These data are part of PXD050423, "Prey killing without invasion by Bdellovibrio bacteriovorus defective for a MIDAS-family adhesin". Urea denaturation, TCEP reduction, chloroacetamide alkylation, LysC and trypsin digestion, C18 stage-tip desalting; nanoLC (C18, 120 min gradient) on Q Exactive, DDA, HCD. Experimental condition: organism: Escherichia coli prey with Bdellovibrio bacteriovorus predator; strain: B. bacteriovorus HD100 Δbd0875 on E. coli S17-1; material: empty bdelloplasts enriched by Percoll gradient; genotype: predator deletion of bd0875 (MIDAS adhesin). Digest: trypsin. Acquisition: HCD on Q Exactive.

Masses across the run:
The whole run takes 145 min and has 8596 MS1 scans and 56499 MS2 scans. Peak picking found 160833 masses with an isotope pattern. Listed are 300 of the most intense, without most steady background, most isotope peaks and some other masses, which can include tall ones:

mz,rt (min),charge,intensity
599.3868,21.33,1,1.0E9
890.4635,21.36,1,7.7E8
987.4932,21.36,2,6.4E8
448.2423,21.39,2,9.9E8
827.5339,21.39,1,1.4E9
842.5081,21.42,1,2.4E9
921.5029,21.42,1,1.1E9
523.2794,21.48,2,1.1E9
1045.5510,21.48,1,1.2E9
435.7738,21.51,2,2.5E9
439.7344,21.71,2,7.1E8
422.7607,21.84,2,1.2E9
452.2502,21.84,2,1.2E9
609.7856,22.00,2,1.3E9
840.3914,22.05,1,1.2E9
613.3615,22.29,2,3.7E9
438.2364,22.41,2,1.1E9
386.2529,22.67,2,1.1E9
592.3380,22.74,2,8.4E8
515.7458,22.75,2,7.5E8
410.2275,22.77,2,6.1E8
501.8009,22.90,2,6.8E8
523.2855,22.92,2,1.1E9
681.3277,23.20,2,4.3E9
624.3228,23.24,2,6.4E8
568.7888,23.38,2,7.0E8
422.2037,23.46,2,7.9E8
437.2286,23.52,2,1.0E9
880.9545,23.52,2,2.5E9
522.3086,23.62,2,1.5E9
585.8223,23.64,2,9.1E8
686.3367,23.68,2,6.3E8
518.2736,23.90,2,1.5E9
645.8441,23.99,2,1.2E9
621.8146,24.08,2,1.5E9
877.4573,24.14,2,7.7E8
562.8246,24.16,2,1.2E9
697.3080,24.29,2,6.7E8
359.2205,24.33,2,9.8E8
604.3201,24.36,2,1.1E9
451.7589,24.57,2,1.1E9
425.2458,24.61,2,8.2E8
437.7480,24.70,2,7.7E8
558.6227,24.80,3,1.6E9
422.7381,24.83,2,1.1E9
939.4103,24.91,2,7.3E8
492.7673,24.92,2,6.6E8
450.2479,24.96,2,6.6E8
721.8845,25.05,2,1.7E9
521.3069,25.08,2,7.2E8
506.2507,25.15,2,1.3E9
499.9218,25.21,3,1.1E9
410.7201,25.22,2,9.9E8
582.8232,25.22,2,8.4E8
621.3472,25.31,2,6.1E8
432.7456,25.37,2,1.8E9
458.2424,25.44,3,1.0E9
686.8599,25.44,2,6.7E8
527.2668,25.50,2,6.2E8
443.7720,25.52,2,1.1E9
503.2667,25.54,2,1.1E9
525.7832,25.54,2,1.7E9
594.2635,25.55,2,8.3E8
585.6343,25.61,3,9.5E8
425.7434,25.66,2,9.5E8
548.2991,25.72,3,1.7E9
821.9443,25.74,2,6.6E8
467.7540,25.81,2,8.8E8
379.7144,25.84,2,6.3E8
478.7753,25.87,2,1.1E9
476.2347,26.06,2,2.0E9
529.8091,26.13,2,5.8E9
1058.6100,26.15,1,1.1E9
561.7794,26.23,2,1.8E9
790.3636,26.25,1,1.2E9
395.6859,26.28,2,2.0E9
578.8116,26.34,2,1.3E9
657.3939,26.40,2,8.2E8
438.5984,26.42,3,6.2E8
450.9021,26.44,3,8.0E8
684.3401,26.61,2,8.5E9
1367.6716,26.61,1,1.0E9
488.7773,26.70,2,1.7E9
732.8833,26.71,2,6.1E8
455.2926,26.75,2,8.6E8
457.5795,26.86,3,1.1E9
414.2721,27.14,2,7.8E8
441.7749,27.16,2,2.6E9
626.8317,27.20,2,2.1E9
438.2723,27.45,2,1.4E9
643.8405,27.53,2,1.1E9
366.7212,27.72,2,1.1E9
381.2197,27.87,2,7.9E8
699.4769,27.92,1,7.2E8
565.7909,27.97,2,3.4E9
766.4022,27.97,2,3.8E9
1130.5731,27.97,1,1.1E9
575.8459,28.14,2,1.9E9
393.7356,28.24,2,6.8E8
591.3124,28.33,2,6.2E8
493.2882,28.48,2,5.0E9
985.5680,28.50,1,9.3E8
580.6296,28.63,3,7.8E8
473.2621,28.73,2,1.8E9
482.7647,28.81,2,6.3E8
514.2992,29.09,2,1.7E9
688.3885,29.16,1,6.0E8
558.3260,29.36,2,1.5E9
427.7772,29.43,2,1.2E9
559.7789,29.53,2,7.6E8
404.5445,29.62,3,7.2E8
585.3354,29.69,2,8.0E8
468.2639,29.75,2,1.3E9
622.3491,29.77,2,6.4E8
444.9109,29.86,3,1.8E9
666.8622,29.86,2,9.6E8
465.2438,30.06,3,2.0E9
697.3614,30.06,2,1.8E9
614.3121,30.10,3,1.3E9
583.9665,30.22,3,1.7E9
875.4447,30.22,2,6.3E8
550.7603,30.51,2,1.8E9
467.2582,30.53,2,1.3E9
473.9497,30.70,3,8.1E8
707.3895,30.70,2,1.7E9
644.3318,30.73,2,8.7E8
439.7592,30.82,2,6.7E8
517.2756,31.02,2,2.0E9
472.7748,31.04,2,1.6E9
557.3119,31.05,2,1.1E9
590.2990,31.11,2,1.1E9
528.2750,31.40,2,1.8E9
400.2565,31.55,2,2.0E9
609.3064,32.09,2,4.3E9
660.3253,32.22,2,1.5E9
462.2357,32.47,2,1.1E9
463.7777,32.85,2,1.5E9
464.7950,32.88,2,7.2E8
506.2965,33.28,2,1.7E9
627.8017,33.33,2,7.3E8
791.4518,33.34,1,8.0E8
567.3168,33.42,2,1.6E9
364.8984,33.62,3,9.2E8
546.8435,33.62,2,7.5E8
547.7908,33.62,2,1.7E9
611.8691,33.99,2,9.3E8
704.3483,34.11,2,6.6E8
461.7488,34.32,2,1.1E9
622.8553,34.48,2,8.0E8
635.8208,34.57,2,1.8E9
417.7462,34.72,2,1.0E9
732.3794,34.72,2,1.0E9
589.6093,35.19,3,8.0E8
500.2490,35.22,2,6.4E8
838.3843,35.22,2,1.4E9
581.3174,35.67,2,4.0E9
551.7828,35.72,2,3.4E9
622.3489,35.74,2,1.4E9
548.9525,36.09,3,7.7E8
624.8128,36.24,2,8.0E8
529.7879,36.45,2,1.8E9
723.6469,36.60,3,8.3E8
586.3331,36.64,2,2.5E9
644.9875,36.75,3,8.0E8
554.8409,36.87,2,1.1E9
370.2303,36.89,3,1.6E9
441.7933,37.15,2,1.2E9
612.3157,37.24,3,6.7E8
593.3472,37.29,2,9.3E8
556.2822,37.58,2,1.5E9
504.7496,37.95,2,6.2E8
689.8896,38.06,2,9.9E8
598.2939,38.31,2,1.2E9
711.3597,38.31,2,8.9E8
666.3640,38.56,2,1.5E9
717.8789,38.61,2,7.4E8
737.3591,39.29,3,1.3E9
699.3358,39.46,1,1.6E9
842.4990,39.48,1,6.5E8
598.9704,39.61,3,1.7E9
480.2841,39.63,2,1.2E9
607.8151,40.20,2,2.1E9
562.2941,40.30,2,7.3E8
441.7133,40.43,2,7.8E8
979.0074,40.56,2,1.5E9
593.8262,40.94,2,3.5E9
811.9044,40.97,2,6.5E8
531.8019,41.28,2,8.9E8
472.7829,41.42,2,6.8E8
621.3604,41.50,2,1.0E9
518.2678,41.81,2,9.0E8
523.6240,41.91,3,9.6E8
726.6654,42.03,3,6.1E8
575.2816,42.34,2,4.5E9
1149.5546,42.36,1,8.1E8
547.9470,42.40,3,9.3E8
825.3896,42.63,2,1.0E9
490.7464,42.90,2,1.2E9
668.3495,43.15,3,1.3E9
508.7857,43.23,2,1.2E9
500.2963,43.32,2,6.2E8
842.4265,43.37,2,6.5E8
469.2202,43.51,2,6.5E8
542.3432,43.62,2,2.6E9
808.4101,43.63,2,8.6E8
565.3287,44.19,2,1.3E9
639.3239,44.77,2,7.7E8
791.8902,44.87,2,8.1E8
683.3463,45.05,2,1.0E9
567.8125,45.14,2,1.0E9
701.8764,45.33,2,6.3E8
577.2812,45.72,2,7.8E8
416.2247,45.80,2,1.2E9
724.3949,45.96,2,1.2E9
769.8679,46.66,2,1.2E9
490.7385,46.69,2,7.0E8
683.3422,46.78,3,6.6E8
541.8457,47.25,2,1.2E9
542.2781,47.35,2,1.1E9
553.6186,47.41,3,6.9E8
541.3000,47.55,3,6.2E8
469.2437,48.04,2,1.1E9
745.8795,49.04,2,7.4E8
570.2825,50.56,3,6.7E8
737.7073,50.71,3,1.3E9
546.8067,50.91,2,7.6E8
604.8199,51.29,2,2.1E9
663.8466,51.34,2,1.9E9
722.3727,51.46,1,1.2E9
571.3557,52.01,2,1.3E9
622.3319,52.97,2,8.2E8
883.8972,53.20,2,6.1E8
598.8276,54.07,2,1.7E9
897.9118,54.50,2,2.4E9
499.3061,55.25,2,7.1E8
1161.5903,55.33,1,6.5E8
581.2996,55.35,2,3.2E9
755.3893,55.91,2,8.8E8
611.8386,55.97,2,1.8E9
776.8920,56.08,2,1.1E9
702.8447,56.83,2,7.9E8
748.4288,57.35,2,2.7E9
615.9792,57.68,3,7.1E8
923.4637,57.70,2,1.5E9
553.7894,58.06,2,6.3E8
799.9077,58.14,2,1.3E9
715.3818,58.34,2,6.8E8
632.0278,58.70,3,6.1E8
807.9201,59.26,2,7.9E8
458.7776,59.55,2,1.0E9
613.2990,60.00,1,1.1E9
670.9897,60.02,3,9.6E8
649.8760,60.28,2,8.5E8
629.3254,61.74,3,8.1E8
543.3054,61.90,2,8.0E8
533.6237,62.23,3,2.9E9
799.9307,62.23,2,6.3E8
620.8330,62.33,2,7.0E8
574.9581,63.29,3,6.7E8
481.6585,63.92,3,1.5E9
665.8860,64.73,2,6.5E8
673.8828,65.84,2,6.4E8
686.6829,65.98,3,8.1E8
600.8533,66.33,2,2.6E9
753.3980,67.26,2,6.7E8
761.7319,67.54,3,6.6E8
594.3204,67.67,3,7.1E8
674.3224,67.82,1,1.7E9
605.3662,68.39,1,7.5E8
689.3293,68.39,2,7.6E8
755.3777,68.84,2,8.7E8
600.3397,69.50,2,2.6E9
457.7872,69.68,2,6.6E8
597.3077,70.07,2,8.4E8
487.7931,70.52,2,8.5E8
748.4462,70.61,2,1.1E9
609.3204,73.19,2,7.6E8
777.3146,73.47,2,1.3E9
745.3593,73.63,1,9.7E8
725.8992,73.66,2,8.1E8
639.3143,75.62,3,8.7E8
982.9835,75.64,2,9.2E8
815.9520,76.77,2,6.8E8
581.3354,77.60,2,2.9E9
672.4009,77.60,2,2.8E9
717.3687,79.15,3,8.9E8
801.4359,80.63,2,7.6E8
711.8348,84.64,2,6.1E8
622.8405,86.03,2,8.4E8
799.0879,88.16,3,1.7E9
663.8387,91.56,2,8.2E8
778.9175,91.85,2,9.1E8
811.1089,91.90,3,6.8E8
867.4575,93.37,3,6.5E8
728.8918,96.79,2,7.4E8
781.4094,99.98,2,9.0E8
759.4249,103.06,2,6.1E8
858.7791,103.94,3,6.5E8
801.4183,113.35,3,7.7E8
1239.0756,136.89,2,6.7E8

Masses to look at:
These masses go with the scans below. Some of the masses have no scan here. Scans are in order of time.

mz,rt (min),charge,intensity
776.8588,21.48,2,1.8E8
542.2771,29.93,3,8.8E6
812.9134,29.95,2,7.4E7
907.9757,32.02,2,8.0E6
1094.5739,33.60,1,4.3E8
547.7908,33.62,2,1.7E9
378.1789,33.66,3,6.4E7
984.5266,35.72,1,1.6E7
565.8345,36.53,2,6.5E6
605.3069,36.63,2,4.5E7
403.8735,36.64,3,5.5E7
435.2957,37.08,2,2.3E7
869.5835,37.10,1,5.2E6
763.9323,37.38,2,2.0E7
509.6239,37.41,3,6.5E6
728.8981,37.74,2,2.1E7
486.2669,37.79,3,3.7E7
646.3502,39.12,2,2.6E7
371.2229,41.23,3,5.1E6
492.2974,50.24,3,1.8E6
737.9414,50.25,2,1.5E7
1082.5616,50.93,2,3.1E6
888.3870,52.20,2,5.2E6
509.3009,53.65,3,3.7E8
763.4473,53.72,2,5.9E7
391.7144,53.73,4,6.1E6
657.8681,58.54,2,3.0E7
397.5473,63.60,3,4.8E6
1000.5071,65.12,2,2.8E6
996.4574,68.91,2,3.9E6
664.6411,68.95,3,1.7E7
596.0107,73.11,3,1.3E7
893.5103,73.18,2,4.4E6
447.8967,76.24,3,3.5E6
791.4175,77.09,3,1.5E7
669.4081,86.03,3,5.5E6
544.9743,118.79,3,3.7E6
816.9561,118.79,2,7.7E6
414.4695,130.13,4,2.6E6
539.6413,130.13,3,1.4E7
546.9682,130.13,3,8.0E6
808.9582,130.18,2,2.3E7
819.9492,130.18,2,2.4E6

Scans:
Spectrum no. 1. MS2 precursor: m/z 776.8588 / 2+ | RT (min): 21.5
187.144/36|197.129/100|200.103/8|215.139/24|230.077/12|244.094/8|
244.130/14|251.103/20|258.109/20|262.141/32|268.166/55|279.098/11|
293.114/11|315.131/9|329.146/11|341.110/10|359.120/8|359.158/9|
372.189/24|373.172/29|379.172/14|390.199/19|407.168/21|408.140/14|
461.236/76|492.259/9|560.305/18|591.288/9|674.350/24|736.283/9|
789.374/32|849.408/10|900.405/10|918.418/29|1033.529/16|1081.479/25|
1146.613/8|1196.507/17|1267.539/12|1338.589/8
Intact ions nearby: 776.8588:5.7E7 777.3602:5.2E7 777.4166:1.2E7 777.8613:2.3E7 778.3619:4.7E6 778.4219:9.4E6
Peaks accounted for: {"y2": 262.141, "y3": 390.199, "y4": 461.236, "y5": 560.305, "y6": 674.350, "y7": 789.374, "y8": 918.418, "y9": 1081.479, "y10": 1196.507, "y11": 1267.539, "y12": 1338.589, "b2": 215.139, "y2-18": 244.130, "y3-18": 372.189, "y3-17": 373.172, "y8-18": 900.405, "b2-18": 197.129, "b3-18": 268.166, "a2": 187.144, "internal AQ": 200.103, "internal DN": 230.077, "internal QD": 244.094, "internal DY-28": 251.103, "internal AAD": 258.109, "internal DY": 279.098, "internal YE": 293.114, "internal AQD": 315.131, "internal DNV": 329.146, "internal EDN-18": 341.110, "internal EDN": 359.120, "internal TAAD": 359.158, "internal DYE": 408.140}
Best candidate: LTAADYEDNVAQDK
Probability correct: 99%
Could also be: none in contention

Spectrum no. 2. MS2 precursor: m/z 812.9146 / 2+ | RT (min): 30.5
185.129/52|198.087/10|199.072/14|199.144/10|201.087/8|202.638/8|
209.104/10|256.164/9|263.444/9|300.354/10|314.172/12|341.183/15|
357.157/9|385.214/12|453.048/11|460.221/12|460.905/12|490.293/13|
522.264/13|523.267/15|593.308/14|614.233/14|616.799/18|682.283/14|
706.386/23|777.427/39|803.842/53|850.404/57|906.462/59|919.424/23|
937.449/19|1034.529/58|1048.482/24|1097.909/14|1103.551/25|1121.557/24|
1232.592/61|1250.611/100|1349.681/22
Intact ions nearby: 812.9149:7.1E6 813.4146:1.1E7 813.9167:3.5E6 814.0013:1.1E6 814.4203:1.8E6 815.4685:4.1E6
Peaks accounted for: {"y9": 919.424, "b2": 185.129, "b3": 256.164, "b4": 385.214, "b7": 706.386, "b8": 777.427, "b9": 906.462, "b10": 1034.529, "b11": 1121.557, "b12": 1250.611, "b13": 1349.681, "b11-18": 1103.551, "b12-18": 1232.592, "b12-18^2": 616.799, "internal VV": 199.144, "internal AE": 201.087, "internal AH": 209.104, "internal IAE": 314.172}
Best candidate: AIAELAHAEQSEVVAS
Probability correct: 99%
Could also be: none in contention

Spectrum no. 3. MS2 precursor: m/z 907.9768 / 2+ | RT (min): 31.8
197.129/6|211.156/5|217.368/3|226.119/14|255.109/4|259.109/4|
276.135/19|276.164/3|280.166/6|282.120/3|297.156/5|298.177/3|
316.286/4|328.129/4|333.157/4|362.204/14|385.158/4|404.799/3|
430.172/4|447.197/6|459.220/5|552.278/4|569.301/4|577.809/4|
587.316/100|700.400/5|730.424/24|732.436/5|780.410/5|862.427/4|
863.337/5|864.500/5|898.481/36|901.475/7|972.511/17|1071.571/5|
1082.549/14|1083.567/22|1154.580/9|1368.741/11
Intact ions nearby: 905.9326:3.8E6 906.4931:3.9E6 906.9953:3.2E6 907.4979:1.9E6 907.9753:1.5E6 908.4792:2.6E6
Peaks accounted for: {"y4": 362.204, "y6": 587.316, "y7": 700.400, "y9": 901.475, "y10": 972.511, "y11": 1071.571, "y14": 1368.741, "b2": 276.135, "b3": 333.157, "b4": 447.197, "y6-18": 569.301, "y12-18^2": 577.809, "b2-17": 259.109, "b4-17": 430.172, "internal PV": 197.129, "internal PQ": 226.119, "internal PVT-18": 280.166, "internal PQA": 297.156, "internal PVT": 298.177}
Best candidate: FQGNPVTVANSIPQAGSK
Probability correct: 99%
Could also be: none in contention

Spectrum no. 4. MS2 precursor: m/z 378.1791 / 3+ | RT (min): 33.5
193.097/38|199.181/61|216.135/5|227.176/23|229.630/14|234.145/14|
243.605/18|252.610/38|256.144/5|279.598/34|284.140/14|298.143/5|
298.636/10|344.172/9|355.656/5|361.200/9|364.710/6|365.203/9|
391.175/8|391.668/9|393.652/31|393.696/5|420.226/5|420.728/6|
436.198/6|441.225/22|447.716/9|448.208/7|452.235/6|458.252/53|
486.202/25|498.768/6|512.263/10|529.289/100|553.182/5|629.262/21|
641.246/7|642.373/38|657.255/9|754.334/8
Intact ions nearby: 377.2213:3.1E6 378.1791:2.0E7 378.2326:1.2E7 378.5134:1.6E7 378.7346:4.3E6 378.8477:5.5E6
Peaks accounted for: {"y2": 234.145, "b6": 657.255, "y2-18": 216.135, "y4-18": 458.252, "y4-18^2": 229.630, "y6-18^2": 355.656, "y7-18^2": 391.175, "y7-17^2": 391.668, "y8-18^2": 447.716, "y8-17^2": 448.208, "a2": 193.097, "a6": 629.262}
Best candidate: GYLADVELSK with a calcium ion in place of two protons (+37.947 Da); the site is not settled
Probability correct: 35%
Could also be: none in contention

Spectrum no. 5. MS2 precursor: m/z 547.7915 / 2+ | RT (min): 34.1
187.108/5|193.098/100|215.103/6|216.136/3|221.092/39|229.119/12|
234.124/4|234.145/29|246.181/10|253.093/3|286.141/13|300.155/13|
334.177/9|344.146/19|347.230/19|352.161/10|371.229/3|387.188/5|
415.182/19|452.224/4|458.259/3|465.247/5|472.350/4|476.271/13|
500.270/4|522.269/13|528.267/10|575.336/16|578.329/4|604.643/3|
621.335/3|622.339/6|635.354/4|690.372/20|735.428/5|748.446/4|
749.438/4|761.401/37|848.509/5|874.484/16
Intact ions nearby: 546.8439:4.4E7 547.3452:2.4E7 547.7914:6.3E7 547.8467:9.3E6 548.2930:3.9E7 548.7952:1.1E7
Peaks accounted for: {"y2": 234.145, "y3": 347.230, "y4": 476.271, "y5": 575.336, "y6": 690.372, "y7": 761.401, "y8": 874.484, "b2": 221.092, "b3": 334.177, "y2-18": 216.136, "y4-18": 458.259, "a2": 193.098, "internal DV-28": 187.108, "internal DV": 215.103, "internal VE": 229.119, "internal ADV": 286.141, "internal LAD": 300.155, "internal DVE": 344.146, "internal ADVE": 415.182}
Best candidate: GYLADVELSK
Probability correct: 99%
Could also be: none in contention

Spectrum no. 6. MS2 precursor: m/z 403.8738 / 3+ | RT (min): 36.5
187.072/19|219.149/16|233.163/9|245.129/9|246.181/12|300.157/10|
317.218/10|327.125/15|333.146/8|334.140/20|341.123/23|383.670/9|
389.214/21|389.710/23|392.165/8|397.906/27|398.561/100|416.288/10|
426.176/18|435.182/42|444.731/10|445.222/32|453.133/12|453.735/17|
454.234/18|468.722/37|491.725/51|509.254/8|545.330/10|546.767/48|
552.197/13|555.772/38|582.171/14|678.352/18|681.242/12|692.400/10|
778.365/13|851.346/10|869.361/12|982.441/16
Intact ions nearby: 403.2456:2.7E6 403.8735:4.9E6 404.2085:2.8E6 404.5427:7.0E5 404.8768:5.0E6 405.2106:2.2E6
Peaks accounted for: {"y3": 317.218, "y4": 416.288, "y10^2": 555.772, "b4": 453.133, "b5": 552.197, "b6": 681.242, "y8-18^2": 453.735, "y10-18^2": 546.767, "y8-18^2 isotope": 454.234}
Best candidate: VGEEVEIVGIK, carrying a calcium ion in place of two protons (+37.947 Da) at an undetermined site
Probability correct: 90%
Could also be: none in contention

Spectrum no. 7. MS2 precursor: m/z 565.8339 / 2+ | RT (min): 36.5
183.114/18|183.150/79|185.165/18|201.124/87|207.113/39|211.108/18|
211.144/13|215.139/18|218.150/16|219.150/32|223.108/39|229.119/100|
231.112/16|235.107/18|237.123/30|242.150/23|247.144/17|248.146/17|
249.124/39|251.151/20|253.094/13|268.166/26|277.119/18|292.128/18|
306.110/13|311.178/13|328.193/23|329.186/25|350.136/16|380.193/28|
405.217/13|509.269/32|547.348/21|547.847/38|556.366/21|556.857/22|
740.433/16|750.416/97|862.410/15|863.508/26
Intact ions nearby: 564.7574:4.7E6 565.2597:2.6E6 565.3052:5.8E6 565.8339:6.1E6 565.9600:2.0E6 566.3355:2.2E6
Peaks accounted for: {"y2": 218.150, "y4": 509.269, "y7": 750.416, "y8": 863.508, "b3": 268.166, "y2-17": 201.124, "y3-17": 329.186, "internal IGA": 242.150, "internal IYQ": 405.217}
Best candidate: LGPIGAIYQAK
Probability correct: 65%
Could also be: none in contention

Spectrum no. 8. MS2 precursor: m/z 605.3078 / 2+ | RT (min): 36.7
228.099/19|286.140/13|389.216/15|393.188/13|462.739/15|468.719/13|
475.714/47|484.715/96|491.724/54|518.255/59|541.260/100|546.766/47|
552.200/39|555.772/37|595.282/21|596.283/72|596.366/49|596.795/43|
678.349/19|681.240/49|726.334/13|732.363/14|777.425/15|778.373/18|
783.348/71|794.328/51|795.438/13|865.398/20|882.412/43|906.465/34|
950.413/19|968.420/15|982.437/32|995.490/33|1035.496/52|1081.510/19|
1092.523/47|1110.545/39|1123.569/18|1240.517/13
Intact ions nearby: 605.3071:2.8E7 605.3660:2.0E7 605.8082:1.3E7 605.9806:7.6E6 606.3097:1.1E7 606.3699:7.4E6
Peaks accounted for: {"y7": 795.438, "y8^2": 462.739, "y10": 1110.545, "y10^2": 555.772, "b3": 286.140, "b6": 681.240, "b7": 794.328, "b9": 950.413, "y6-18": 678.349, "y7-18": 777.425, "y7-18^2": 389.216, "y8-18": 906.465, "y9-18": 1035.496, "y9-18^2": 518.255, "y10-18": 1092.523, "y10-18^2": 546.766, "precursor-17^2": 596.795}
Best candidate: VGEEVEIVGIK, carrying a calcium ion in place of two protons (+37.947 Da) at an undetermined site
Probability correct: 90%
Could also be: none in contention

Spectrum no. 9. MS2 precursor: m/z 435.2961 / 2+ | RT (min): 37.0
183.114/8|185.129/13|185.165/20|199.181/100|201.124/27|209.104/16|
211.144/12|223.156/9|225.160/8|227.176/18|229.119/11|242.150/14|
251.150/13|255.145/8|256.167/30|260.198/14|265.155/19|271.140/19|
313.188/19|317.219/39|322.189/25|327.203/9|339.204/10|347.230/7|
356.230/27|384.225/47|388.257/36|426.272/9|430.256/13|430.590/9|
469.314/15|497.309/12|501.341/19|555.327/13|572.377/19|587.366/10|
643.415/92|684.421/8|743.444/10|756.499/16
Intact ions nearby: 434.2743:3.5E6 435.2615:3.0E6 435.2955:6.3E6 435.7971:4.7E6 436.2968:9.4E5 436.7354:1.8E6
Peaks accounted for: {"y2": 260.198, "y3": 317.219, "y4": 388.257, "y5": 501.341, "y6": 572.377, "y7": 643.415, "y8": 756.499, "b2": 227.176, "a2": 199.181, "internal IA": 185.129, "internal LAG": 242.150, "internal IAA": 256.167, "internal ALAG": 313.188, "internal AALA": 327.203}
Best candidate: IIAALAGIK
Probability correct: 99%
Could also be: none in contention

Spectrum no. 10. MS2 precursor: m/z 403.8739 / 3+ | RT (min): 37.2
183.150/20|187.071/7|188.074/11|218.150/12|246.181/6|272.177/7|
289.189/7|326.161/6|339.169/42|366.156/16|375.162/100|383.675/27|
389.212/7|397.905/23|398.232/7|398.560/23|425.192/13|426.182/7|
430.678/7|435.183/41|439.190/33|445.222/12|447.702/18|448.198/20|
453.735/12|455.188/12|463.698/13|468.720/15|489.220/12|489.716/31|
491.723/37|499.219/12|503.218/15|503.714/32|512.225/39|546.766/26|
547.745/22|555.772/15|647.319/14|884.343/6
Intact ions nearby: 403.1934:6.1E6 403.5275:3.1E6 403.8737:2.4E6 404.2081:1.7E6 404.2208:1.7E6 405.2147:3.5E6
Peaks accounted for: {"y10^2": 555.772, "y10-18^2": 546.766}
Best candidate: VGEEVEIVGIK with a calcium ion in place of two protons (+37.947 Da); the site is not settled
Probability correct: 40%
Could also be: none in contention

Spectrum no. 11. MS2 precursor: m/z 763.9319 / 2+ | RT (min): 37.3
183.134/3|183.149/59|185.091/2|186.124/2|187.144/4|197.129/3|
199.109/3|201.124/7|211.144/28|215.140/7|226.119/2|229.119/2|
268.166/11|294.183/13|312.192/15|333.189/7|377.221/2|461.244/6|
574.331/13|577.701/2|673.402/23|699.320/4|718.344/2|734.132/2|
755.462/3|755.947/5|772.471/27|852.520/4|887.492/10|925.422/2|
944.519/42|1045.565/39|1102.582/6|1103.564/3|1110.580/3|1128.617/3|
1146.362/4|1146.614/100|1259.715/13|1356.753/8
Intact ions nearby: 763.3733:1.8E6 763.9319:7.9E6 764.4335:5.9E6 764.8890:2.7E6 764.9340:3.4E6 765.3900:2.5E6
Peaks accounted for: {"y3": 333.189, "y4": 461.244, "y5": 574.331, "y6": 673.402, "y7": 772.471, "y8": 887.492, "y9": 944.519, "y10": 1045.565, "y11": 1146.614, "y13": 1356.753, "b3": 268.166, "internal PI-28": 183.149, "internal IT-28": 187.144, "internal IT-18": 197.129, "internal PI": 211.144, "internal IT": 215.140, "internal PIT-18": 294.183, "internal PIT": 312.192}
Best candidate: VAPITTGDVVLQSAR
Probability correct: 99%
Could also be: none in contention

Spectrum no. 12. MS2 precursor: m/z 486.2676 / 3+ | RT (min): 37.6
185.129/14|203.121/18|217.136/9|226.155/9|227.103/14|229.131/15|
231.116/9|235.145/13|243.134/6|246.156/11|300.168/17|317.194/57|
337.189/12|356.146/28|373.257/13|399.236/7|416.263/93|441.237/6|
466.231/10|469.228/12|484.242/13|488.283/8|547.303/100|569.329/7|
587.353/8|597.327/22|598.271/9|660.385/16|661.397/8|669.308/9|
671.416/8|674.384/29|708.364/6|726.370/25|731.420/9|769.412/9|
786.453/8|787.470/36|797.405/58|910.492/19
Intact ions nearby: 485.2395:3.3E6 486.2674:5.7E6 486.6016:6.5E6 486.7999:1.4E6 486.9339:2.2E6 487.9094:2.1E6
Peaks accounted for: {"y2": 246.156, "y3": 317.194, "y4": 416.263, "y5": 547.303, "y6": 660.385, "y7": 731.420, "b2": 226.155, "b4": 484.242, "b5": 597.327, "b6": 726.370, "b7": 797.405, "b8": 910.492, "y2-17": 229.131, "y3-17": 300.168, "y4-17": 399.236, "b3-18": 337.189, "b4-18": 466.231, "b6-18": 708.364, "a5": 569.329, "a7": 769.412, "internal AL": 185.129, "internal MV-28": 203.121, "internal PE": 227.103, "internal MV": 231.116, "internal EI": 243.134, "internal PEE": 356.146, "internal PEEI": 469.228, "internal PEEIE": 598.271, "internal PEEIEA": 669.308}
Best candidate: KPEEIEALMVAAR
Probability correct: 99%
Could also be: none in contention

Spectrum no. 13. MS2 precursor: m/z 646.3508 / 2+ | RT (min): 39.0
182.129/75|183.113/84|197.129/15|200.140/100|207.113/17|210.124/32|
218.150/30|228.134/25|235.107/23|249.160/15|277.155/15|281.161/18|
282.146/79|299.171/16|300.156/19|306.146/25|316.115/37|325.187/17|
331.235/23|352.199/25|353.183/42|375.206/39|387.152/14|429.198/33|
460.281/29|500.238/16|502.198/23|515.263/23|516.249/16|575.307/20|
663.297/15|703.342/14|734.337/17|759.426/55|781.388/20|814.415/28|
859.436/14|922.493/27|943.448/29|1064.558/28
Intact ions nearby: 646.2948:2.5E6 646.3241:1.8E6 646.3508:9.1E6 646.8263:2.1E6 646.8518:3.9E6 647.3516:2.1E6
Peaks accounted for: {"y2": 218.150, "y3": 331.235, "y4": 460.281, "y5": 575.307, "y7": 759.426, "y8": 922.493, "y10": 1064.558, "b2": 228.134, "b3": 299.171, "b2-18": 210.124, "b3-18": 281.161, "b3-17": 282.146, "b4-18": 352.199, "b4-17": 353.183, "b5-18": 515.263, "b5-17": 516.249, "b8-18": 814.415, "b9-18": 943.448, "a2": 200.140, "internal AY-28": 207.113, "internal AY": 235.107, "internal YL-28": 249.160, "internal YL": 277.155, "internal LAD": 300.156, "internal AAY": 306.146, "internal ADE": 316.115, "internal LADE": 429.198}
Best candidate: QVAAYLADEIAK
Probability correct: 99%
Could also be: none in contention

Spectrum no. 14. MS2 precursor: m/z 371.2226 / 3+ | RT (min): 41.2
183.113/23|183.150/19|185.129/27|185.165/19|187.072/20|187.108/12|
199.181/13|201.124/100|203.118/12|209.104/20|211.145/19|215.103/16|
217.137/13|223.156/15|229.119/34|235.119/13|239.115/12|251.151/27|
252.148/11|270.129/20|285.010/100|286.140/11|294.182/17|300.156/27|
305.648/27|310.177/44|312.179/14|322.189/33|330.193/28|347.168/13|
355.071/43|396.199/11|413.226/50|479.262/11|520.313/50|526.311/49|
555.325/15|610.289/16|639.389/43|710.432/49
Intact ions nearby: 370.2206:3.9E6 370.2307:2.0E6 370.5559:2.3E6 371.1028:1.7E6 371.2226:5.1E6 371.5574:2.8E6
Peaks accounted for: {"y2": 310.177, "y4": 520.313, "b2": 229.119, "y4-17^2": 252.148, "a2": 201.124, "internal DLLH": 479.262}
Best candidate: LDLLHPIYK
Probability correct: 35%
Could also be: none in contention

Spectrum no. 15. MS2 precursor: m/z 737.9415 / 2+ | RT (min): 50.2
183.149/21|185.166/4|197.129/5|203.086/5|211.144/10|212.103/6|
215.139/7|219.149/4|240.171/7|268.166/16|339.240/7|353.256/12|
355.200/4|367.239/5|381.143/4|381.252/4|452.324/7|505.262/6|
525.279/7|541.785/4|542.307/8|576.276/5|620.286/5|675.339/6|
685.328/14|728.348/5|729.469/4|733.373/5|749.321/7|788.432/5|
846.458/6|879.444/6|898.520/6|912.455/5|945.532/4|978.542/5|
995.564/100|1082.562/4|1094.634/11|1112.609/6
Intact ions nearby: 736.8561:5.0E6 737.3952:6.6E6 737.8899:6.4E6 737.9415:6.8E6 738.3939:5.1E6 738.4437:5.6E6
Peaks accounted for: {"y5": 542.307, "y9": 898.520, "y10": 995.564, "y11": 1094.634, "b3": 268.166, "b4": 381.252, "y5-17": 525.279, "y10-17": 978.542, "a3": 240.171, "a4": 353.256, "internal PI-28": 183.149, "internal VP": 197.129, "internal PI": 211.144, "internal PN": 212.103, "internal VPGT": 355.200, "internal GPIV": 367.239}
Best candidate: LGPIVPGTVVPNGVR
Probability correct: 90%
Could also be: none in contention

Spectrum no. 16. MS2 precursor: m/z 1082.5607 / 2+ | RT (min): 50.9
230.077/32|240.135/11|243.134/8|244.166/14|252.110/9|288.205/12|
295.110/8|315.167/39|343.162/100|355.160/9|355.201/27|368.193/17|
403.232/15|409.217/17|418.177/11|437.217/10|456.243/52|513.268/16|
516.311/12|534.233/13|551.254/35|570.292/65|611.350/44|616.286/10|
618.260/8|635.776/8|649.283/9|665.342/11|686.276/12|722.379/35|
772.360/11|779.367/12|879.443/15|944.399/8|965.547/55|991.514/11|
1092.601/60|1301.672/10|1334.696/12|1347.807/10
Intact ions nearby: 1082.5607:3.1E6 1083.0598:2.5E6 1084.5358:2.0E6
Peaks accounted for: {"y2": 244.166, "y6": 611.350, "y9": 965.547, "b2": 230.077, "b3": 343.162, "b4": 456.243, "b5": 513.268, "b6": 570.292, "b8": 772.360, "y3-17": 355.201, "a3": 315.167, "internal PAA": 240.135, "internal EI": 243.134, "internal EQP": 355.160, "internal PAAQ": 368.193}
Best candidate: (+43.01)-GEILGGMAAVEQPEKPAAQPK
Probability correct: 40%
Could also be: none in contention

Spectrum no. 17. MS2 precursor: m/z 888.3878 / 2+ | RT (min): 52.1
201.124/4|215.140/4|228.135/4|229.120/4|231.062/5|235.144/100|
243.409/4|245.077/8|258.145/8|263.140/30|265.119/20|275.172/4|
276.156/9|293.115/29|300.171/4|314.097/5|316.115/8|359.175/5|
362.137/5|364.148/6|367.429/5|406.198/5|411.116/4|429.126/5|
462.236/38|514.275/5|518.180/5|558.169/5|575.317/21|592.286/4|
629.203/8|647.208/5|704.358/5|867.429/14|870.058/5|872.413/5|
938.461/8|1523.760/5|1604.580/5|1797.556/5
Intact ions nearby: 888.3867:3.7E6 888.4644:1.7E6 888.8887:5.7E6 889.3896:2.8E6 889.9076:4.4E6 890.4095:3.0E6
Peaks accounted for: {"y2": 276.156, "y3": 462.236, "y4": 575.317, "y5": 704.358, "y6": 867.429, "y7": 938.461, "b2": 263.140, "y2-18": 258.145, "a2": 235.144, "internal DD": 231.062, "internal DE": 245.077, "internal YE-28": 265.119, "internal YE": 293.115, "internal IW": 300.171, "internal DEA": 316.115, "internal EAY": 364.148, "internal YEI": 406.198}
Best candidate: VYESDDEAYEIWEK
Probability correct: 99%
Could also be: none in contention

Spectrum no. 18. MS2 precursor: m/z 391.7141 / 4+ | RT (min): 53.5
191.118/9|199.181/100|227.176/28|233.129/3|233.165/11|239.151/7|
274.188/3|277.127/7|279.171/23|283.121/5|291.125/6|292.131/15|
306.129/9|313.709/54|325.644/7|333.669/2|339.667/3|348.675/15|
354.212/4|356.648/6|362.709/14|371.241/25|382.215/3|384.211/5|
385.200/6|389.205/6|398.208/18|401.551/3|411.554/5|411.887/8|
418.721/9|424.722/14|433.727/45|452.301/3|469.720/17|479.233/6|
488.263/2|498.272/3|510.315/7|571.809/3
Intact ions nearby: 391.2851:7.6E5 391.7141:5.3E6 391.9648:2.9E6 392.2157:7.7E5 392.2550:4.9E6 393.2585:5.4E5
Peaks accounted for: {"y2": 274.188, "y3": 371.241, "y5^2": 313.709, "y11^3": 411.554, "y13^3": 498.272, "y3-17": 354.212, "y4-17": 510.315, "a2": 191.118, "internal VRPV": 452.301, "y11^3 isotope": 411.887}
Best candidate: AFLPGSLVDVRPVR and a calcium ion in place of two protons (+37.947 Da), position not fixed by the fragments
Probability correct: 35%
Could also be: none in contention

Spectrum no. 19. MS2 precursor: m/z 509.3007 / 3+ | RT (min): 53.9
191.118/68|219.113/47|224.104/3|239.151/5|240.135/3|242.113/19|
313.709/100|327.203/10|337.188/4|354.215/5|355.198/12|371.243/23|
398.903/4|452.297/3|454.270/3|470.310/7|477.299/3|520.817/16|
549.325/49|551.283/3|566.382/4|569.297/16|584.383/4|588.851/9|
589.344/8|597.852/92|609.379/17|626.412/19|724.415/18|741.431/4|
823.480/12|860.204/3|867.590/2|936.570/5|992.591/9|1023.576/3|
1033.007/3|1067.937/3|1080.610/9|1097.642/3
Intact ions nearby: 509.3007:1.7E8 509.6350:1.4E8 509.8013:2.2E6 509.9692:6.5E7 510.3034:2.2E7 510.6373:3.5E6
Peaks accounted for: {"y3": 371.243, "y5": 626.412, "y5^2": 313.709, "y6": 741.431, "y8^2": 477.299, "y9^2": 520.817, "y10": 1097.642, "y10^2": 549.325, "y11^2": 597.852, "y11^3": 398.903, "b2": 219.113, "y3-17": 354.215, "y5-17": 609.379, "y6-17": 724.415, "y7-17": 823.480, "y8-17": 936.570, "y10-17": 1080.610, "y11-18^2": 588.851, "y11-17^2": 589.344, "a2": 191.118, "internal PGS-18": 224.104, "internal PGS": 242.113, "internal LPGS": 355.198, "internal VRPV": 452.297, "internal PGSLV": 454.270, "internal PGSLVD": 569.297}
Best candidate: AFLPGSLVDVRPVR
Probability correct: 99%
Could also be: none in contention

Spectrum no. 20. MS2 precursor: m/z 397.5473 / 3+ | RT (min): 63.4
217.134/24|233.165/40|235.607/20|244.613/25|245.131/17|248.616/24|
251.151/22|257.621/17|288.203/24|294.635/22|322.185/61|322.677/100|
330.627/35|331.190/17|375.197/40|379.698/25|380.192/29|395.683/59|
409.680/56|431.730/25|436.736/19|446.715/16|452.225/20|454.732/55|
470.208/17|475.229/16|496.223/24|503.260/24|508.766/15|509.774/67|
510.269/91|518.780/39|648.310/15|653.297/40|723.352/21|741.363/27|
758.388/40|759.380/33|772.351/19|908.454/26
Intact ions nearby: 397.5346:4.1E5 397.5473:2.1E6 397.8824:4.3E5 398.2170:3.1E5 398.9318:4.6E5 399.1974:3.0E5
Peaks accounted for: -
Best candidate: unidentified

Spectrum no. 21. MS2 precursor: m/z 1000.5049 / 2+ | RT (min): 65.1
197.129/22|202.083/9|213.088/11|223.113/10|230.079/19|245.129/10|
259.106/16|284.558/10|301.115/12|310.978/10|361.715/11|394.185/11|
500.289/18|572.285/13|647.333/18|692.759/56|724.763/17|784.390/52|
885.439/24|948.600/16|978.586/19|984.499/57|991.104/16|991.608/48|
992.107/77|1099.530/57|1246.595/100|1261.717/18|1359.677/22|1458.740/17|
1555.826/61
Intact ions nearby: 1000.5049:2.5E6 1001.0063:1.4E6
Peaks accounted for: {"y5": 647.333, "y6": 784.390, "y7": 885.439, "y8": 984.499, "y9": 1099.530, "y10": 1246.595, "y11": 1359.677, "y12": 1458.740, "y13": 1555.826, "internal PV": 197.129, "internal NS": 202.083, "internal SGN": 259.106}
Best candidate: VSGNSPVIFDVTHALQC(+57.02)R
Probability correct: 99%
Could also be: none in contention

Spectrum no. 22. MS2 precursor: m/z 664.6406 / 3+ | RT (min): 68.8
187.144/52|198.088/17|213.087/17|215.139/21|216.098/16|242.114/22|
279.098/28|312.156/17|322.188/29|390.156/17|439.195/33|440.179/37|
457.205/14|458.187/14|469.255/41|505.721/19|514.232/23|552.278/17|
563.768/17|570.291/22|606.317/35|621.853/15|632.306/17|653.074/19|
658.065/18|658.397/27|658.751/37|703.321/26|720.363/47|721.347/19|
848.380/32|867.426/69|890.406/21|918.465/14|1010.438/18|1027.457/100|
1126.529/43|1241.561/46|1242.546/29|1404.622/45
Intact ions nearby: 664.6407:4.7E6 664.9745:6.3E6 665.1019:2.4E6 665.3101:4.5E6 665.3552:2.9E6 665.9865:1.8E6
Peaks accounted for: {"y2": 322.188, "y3": 469.255, "y4": 606.317, "y5": 720.363, "y6": 867.426, "y7": 1027.457, "y7^2": 514.232, "y8": 1126.529, "y8^2": 563.768, "y9": 1241.561, "y10": 1404.622, "b2": 216.098, "y7-17": 1010.438, "y7-17^2": 505.721, "b2-18": 198.088, "b5-18": 457.205, "b5-17": 458.187, "b6-18": 570.291, "b8-18": 848.380, "internal TI-28": 187.144, "internal TI": 215.139, "internal YD": 279.098}
Best candidate: QSSATIYDVC(+57.02)FNHFFR
Probability correct: 99%
Could also be: none in contention

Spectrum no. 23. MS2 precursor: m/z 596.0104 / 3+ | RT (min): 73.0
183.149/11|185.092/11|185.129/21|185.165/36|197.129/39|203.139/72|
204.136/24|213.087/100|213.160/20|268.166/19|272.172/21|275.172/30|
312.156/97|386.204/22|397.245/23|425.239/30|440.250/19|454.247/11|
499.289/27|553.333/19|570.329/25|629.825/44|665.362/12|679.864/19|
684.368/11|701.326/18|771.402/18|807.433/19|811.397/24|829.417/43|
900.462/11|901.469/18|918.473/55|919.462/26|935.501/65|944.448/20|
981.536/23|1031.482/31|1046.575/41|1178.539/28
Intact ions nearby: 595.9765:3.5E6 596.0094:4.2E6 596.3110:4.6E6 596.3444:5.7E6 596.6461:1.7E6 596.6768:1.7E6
Peaks accounted for: {"y2": 203.139, "b4": 386.204, "b5": 499.289, "b6": 570.329, "b7": 684.368, "b8": 771.402, "b9": 918.473, "b10": 1046.575, "b12^2": 629.825, "y2-18": 185.129, "b4-17^2": 185.092, "b9-18": 900.462, "internal PDV": 312.156, "internal PDVI": 425.239, "internal KPDV": 440.250}
Best candidate: KGAELANSFKPDVIIAL
Probability correct: 99%
Could also be: none in contention

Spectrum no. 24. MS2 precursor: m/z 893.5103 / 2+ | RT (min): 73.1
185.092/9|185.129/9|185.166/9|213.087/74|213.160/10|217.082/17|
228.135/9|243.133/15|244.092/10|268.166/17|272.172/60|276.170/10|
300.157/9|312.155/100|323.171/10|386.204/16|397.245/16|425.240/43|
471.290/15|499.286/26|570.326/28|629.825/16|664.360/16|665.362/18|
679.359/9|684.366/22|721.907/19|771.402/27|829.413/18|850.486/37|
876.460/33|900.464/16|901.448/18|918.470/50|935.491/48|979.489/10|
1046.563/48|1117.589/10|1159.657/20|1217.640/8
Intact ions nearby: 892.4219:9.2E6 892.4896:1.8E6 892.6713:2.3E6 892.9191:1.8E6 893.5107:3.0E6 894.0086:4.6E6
The same neutral mass as scan 23, at another charge and at about the same time. The peaks in common include scan 23's b4, b5, b6, b7, b8, b9, b10 and b12^2.
Peaks accounted for: {"b4": 386.204, "b5": 499.286, "b6": 570.326, "b7": 684.366, "b8": 771.402, "b9": 918.470, "b10": 1046.563, "b12^2": 629.825, "b13^2": 679.359, "y2-18": 185.129, "b9-18": 900.464, "b9-17": 901.448, "a5": 471.290, "internal PDV": 312.155, "internal PDVI": 425.240}
Best candidate: KGAELANSFKPDVIIAL
Probability correct: 99%
Could also be: none in contention

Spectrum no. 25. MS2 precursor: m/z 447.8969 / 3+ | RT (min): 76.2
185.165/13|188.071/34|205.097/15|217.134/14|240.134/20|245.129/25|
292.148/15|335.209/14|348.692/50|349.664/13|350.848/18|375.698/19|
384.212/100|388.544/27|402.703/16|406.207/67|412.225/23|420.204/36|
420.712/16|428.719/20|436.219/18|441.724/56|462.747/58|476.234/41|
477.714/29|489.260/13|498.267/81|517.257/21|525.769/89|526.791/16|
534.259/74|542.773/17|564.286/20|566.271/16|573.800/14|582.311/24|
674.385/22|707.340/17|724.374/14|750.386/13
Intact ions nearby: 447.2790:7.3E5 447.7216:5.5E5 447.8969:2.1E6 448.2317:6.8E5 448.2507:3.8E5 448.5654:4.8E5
Peaks accounted for: -
Best candidate: none found

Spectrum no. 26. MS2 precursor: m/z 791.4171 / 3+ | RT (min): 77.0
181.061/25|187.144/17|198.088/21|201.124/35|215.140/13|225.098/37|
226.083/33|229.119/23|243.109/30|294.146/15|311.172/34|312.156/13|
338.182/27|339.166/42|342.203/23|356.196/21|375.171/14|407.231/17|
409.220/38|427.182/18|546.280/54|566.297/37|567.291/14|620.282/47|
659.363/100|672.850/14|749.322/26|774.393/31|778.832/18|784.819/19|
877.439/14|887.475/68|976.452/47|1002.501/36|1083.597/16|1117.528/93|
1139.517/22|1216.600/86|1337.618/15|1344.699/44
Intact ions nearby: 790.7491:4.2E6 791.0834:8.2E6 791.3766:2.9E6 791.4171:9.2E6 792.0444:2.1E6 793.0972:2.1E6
Peaks accounted for: {"y2": 338.182, "y3": 409.220, "y4": 546.280, "y5": 659.363, "y6": 774.393, "y7": 887.475, "y8": 1002.501, "y9": 1117.528, "y10": 1216.600, "y11": 1344.699, "y11^2": 672.850, "b2": 243.109, "b3": 356.196, "b2-18": 225.098, "b2-17": 226.083, "b3-17": 339.166, "b5-18": 566.297, "internal SL": 201.124, "internal LD": 229.119, "internal LLD": 342.203}
Best candidate: QNLLDIESLKVDDLDIHAYR selected as M+2
Probability correct: 99%
Could also be: none in contention

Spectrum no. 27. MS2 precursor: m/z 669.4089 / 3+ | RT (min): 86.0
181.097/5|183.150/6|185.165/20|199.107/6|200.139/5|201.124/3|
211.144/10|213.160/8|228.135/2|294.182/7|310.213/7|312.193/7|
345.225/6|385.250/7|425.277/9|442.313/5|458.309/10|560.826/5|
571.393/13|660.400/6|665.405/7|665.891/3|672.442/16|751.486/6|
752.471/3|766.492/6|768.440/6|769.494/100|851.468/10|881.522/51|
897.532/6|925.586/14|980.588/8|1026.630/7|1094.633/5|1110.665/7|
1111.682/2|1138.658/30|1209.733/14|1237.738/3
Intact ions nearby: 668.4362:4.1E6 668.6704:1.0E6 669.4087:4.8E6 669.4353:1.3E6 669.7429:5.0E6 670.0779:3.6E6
Peaks accounted for: {"y3": 345.225, "y4": 458.309, "y5": 571.393, "y6": 672.442, "y7": 769.494, "y7^2": 385.250, "y9": 925.586, "y10": 1026.630, "y18^2": 897.532, "b2": 213.160, "b8": 766.492, "b9": 881.522, "b10": 980.588, "b12": 1138.658, "b13": 1237.738, "y7-18": 751.486, "y7-17": 752.471, "b12-18^2": 560.826, "a2": 185.165, "a12": 1110.665, "a13": 1209.733, "internal PT-18": 181.097, "internal PT": 199.107, "internal VT": 201.124, "internal PTL-18": 294.182, "internal PTL": 312.193, "internal PTLL": 425.277}
Best candidate: LVAARLAADVTGVPTLLVAR
Probability correct: 99%
Could also be: none in contention

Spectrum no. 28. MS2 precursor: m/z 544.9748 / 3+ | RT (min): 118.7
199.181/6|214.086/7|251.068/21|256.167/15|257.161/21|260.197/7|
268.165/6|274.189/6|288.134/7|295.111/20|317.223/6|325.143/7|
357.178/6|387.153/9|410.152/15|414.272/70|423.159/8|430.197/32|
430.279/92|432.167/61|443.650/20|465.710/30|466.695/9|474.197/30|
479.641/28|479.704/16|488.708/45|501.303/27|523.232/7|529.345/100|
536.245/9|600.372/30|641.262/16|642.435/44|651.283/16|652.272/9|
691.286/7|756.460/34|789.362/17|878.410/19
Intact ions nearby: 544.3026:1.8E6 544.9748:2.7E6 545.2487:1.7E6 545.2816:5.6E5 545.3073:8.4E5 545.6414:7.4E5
Peaks accounted for: {"y2": 260.197, "y3": 317.223, "y4": 414.272, "y5": 501.303, "y6": 600.372, "y8": 756.460, "b2": 295.111, "b4": 536.245, "b5": 651.283, "internal GVV": 256.167, "internal PGL": 268.165, "internal LQD": 357.178}
Best candidate: FM(+15.99)LQDLLGVVSPGLK
Probability correct: 99%
Could also be: none in contention

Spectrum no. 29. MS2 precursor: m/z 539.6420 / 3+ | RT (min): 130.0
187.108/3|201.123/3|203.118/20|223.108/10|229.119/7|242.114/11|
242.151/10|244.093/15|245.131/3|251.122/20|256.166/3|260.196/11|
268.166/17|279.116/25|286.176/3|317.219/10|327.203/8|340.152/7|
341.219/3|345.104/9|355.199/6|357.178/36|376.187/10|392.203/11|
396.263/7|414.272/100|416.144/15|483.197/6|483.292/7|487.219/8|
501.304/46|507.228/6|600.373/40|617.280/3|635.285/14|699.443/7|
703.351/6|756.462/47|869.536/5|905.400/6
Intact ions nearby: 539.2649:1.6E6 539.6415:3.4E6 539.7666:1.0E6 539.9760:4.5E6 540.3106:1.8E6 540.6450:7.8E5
Relative to scan 28, this peptide measures about 16.00 Da lighter. The peaks in common include that scan's y2, y3, y4, y5, y6 and y8. Moved by the same mass: scan 28's b2 to 279.116, b5 to 635.285.
Peaks accounted for: {"y2": 260.196, "y3": 317.219, "y4": 414.272, "y5": 501.304, "y6": 600.373, "y7": 699.443, "y8": 756.462, "b2": 279.116, "b3": 392.203, "b5": 635.285, "y4-18": 396.263, "y5-18": 483.292, "y5-18^2": 242.151, "y7-18^2": 341.219, "b5-18": 617.280, "a2": 251.122, "internal VS": 187.108, "internal DL-28": 201.123, "internal DL": 229.119, "internal SPG": 242.114, "internal QD": 244.093, "internal ML": 245.131, "internal GVV": 256.166, "internal PGL": 268.166, "internal VVS": 286.176, "internal SPGL": 355.199, "internal LQD": 357.178}
Best candidate: FMLQDLLGVVSPGLK
Probability correct: 99%
Could also be: none in contention

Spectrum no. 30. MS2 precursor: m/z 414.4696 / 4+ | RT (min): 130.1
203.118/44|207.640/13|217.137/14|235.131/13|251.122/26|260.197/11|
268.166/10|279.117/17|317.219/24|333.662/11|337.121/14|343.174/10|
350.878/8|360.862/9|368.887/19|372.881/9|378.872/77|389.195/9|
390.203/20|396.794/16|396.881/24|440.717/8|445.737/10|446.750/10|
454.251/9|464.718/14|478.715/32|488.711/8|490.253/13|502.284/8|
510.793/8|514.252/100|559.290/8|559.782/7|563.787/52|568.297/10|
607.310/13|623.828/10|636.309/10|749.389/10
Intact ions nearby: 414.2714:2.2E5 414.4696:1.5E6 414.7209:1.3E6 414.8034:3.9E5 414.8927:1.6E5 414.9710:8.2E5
Peaks accounted for: -
Best candidate: none found

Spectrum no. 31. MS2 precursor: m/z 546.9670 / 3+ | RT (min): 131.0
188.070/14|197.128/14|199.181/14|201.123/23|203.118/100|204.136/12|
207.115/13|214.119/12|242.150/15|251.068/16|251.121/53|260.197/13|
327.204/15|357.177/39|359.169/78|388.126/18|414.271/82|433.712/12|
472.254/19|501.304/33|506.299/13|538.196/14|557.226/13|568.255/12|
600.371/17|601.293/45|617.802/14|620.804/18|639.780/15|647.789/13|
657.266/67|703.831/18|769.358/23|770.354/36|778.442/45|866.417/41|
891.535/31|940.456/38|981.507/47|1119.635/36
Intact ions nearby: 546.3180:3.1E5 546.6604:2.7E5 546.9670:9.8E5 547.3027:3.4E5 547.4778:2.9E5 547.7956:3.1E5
Relative to scan 29, the neutral mass is about 21.97 Da heavier. Recurring here: that scan's y2, y4, y5 and y6. Shifted by that mass: scan 29's b5 to 657.266.
Peaks accounted for: {"y2": 260.197, "y4": 414.271, "y5": 501.304, "y6": 600.371, "y11": 1119.635, "b5": 657.266, "b6": 770.354, "b8": 940.456, "y5-18^2": 242.150, "b7-17": 866.417, "a2": 251.121}
Best candidate: FMLQDLLGVVSPGLK with a sodium ion in place of a proton (+21.982 Da); the site is not settled
Probability correct: 90%
Could also be: none in contention

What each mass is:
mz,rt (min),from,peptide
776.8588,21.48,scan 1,LTAADYEDNVAQDK
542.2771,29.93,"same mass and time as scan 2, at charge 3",AIAELAHAEQSEVVAS
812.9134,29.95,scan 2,AIAELAHAEQSEVVAS
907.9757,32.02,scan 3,FQGNPVTVANSIPQAGSK
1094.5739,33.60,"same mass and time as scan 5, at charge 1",GYLADVELSK
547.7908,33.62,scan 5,GYLADVELSK
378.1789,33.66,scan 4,"GYLADVELSK plus a calcium ion in place of two protons (+37.947 Da), site not determined (only a guess)"
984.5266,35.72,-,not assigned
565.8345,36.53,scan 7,LGPIGAIYQAK (uncertain)
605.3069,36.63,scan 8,VGEEVEIVGIK + a calcium ion in place of two protons (+37.947 Da) (site open)
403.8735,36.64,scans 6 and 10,VGEEVEIVGIK + a calcium ion in place of two protons (+37.947 Da) (site open)
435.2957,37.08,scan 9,IIAALAGIK
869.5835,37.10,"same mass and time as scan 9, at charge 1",IIAALAGIK
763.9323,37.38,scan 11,VAPITTGDVVLQSAR
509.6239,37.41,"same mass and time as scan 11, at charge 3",VAPITTGDVVLQSAR
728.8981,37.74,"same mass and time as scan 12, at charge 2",KPEEIEALMVAAR
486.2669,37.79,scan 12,KPEEIEALMVAAR
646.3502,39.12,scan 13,QVAAYLADEIAK
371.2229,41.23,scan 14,LDLLHPIYK (only a guess)
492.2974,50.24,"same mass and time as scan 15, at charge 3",LGPIVPGTVVPNGVR
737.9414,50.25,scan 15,LGPIVPGTVVPNGVR
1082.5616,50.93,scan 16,(+43.01)-GEILGGMAAVEQPEKPAAQPK (only a guess)
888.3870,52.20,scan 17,VYESDDEAYEIWEK
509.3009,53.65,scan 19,AFLPGSLVDVRPVR
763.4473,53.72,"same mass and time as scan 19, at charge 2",AFLPGSLVDVRPVR
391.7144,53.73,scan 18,AFLPGSLVDVRPVR with a calcium ion in place of two protons (+37.947 Da) (unlocalised) (only a guess)
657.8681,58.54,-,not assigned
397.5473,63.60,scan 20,not assigned
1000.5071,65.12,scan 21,VSGNSPVIFDVTHALQC(+57.02)R
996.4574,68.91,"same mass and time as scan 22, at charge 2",QSSATIYDVC(+57.02)FNHFFR
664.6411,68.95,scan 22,QSSATIYDVC(+57.02)FNHFFR
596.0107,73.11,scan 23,KGAELANSFKPDVIIAL
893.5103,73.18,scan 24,KGAELANSFKPDVIIAL
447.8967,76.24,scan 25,not assigned
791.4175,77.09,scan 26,QNLLDIESLKVDDLDIHAYR selected as M+2
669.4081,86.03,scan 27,LVAARLAADVTGVPTLLVAR
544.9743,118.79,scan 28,FM(+15.99)LQDLLGVVSPGLK
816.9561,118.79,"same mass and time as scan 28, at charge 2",FM(+15.99)LQDLLGVVSPGLK
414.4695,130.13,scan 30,not assigned
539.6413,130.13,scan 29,FMLQDLLGVVSPGLK
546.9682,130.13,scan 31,"FMLQDLLGVVSPGLK and a sodium ion in place of a proton (+21.982 Da), position not fixed by the fragments"
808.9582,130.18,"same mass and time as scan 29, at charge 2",FMLQDLLGVVSPGLK
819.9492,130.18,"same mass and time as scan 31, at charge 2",FMLQDLLGVVSPGLK with a sodium ion in place of a proton (+21.982 Da); the site is not settled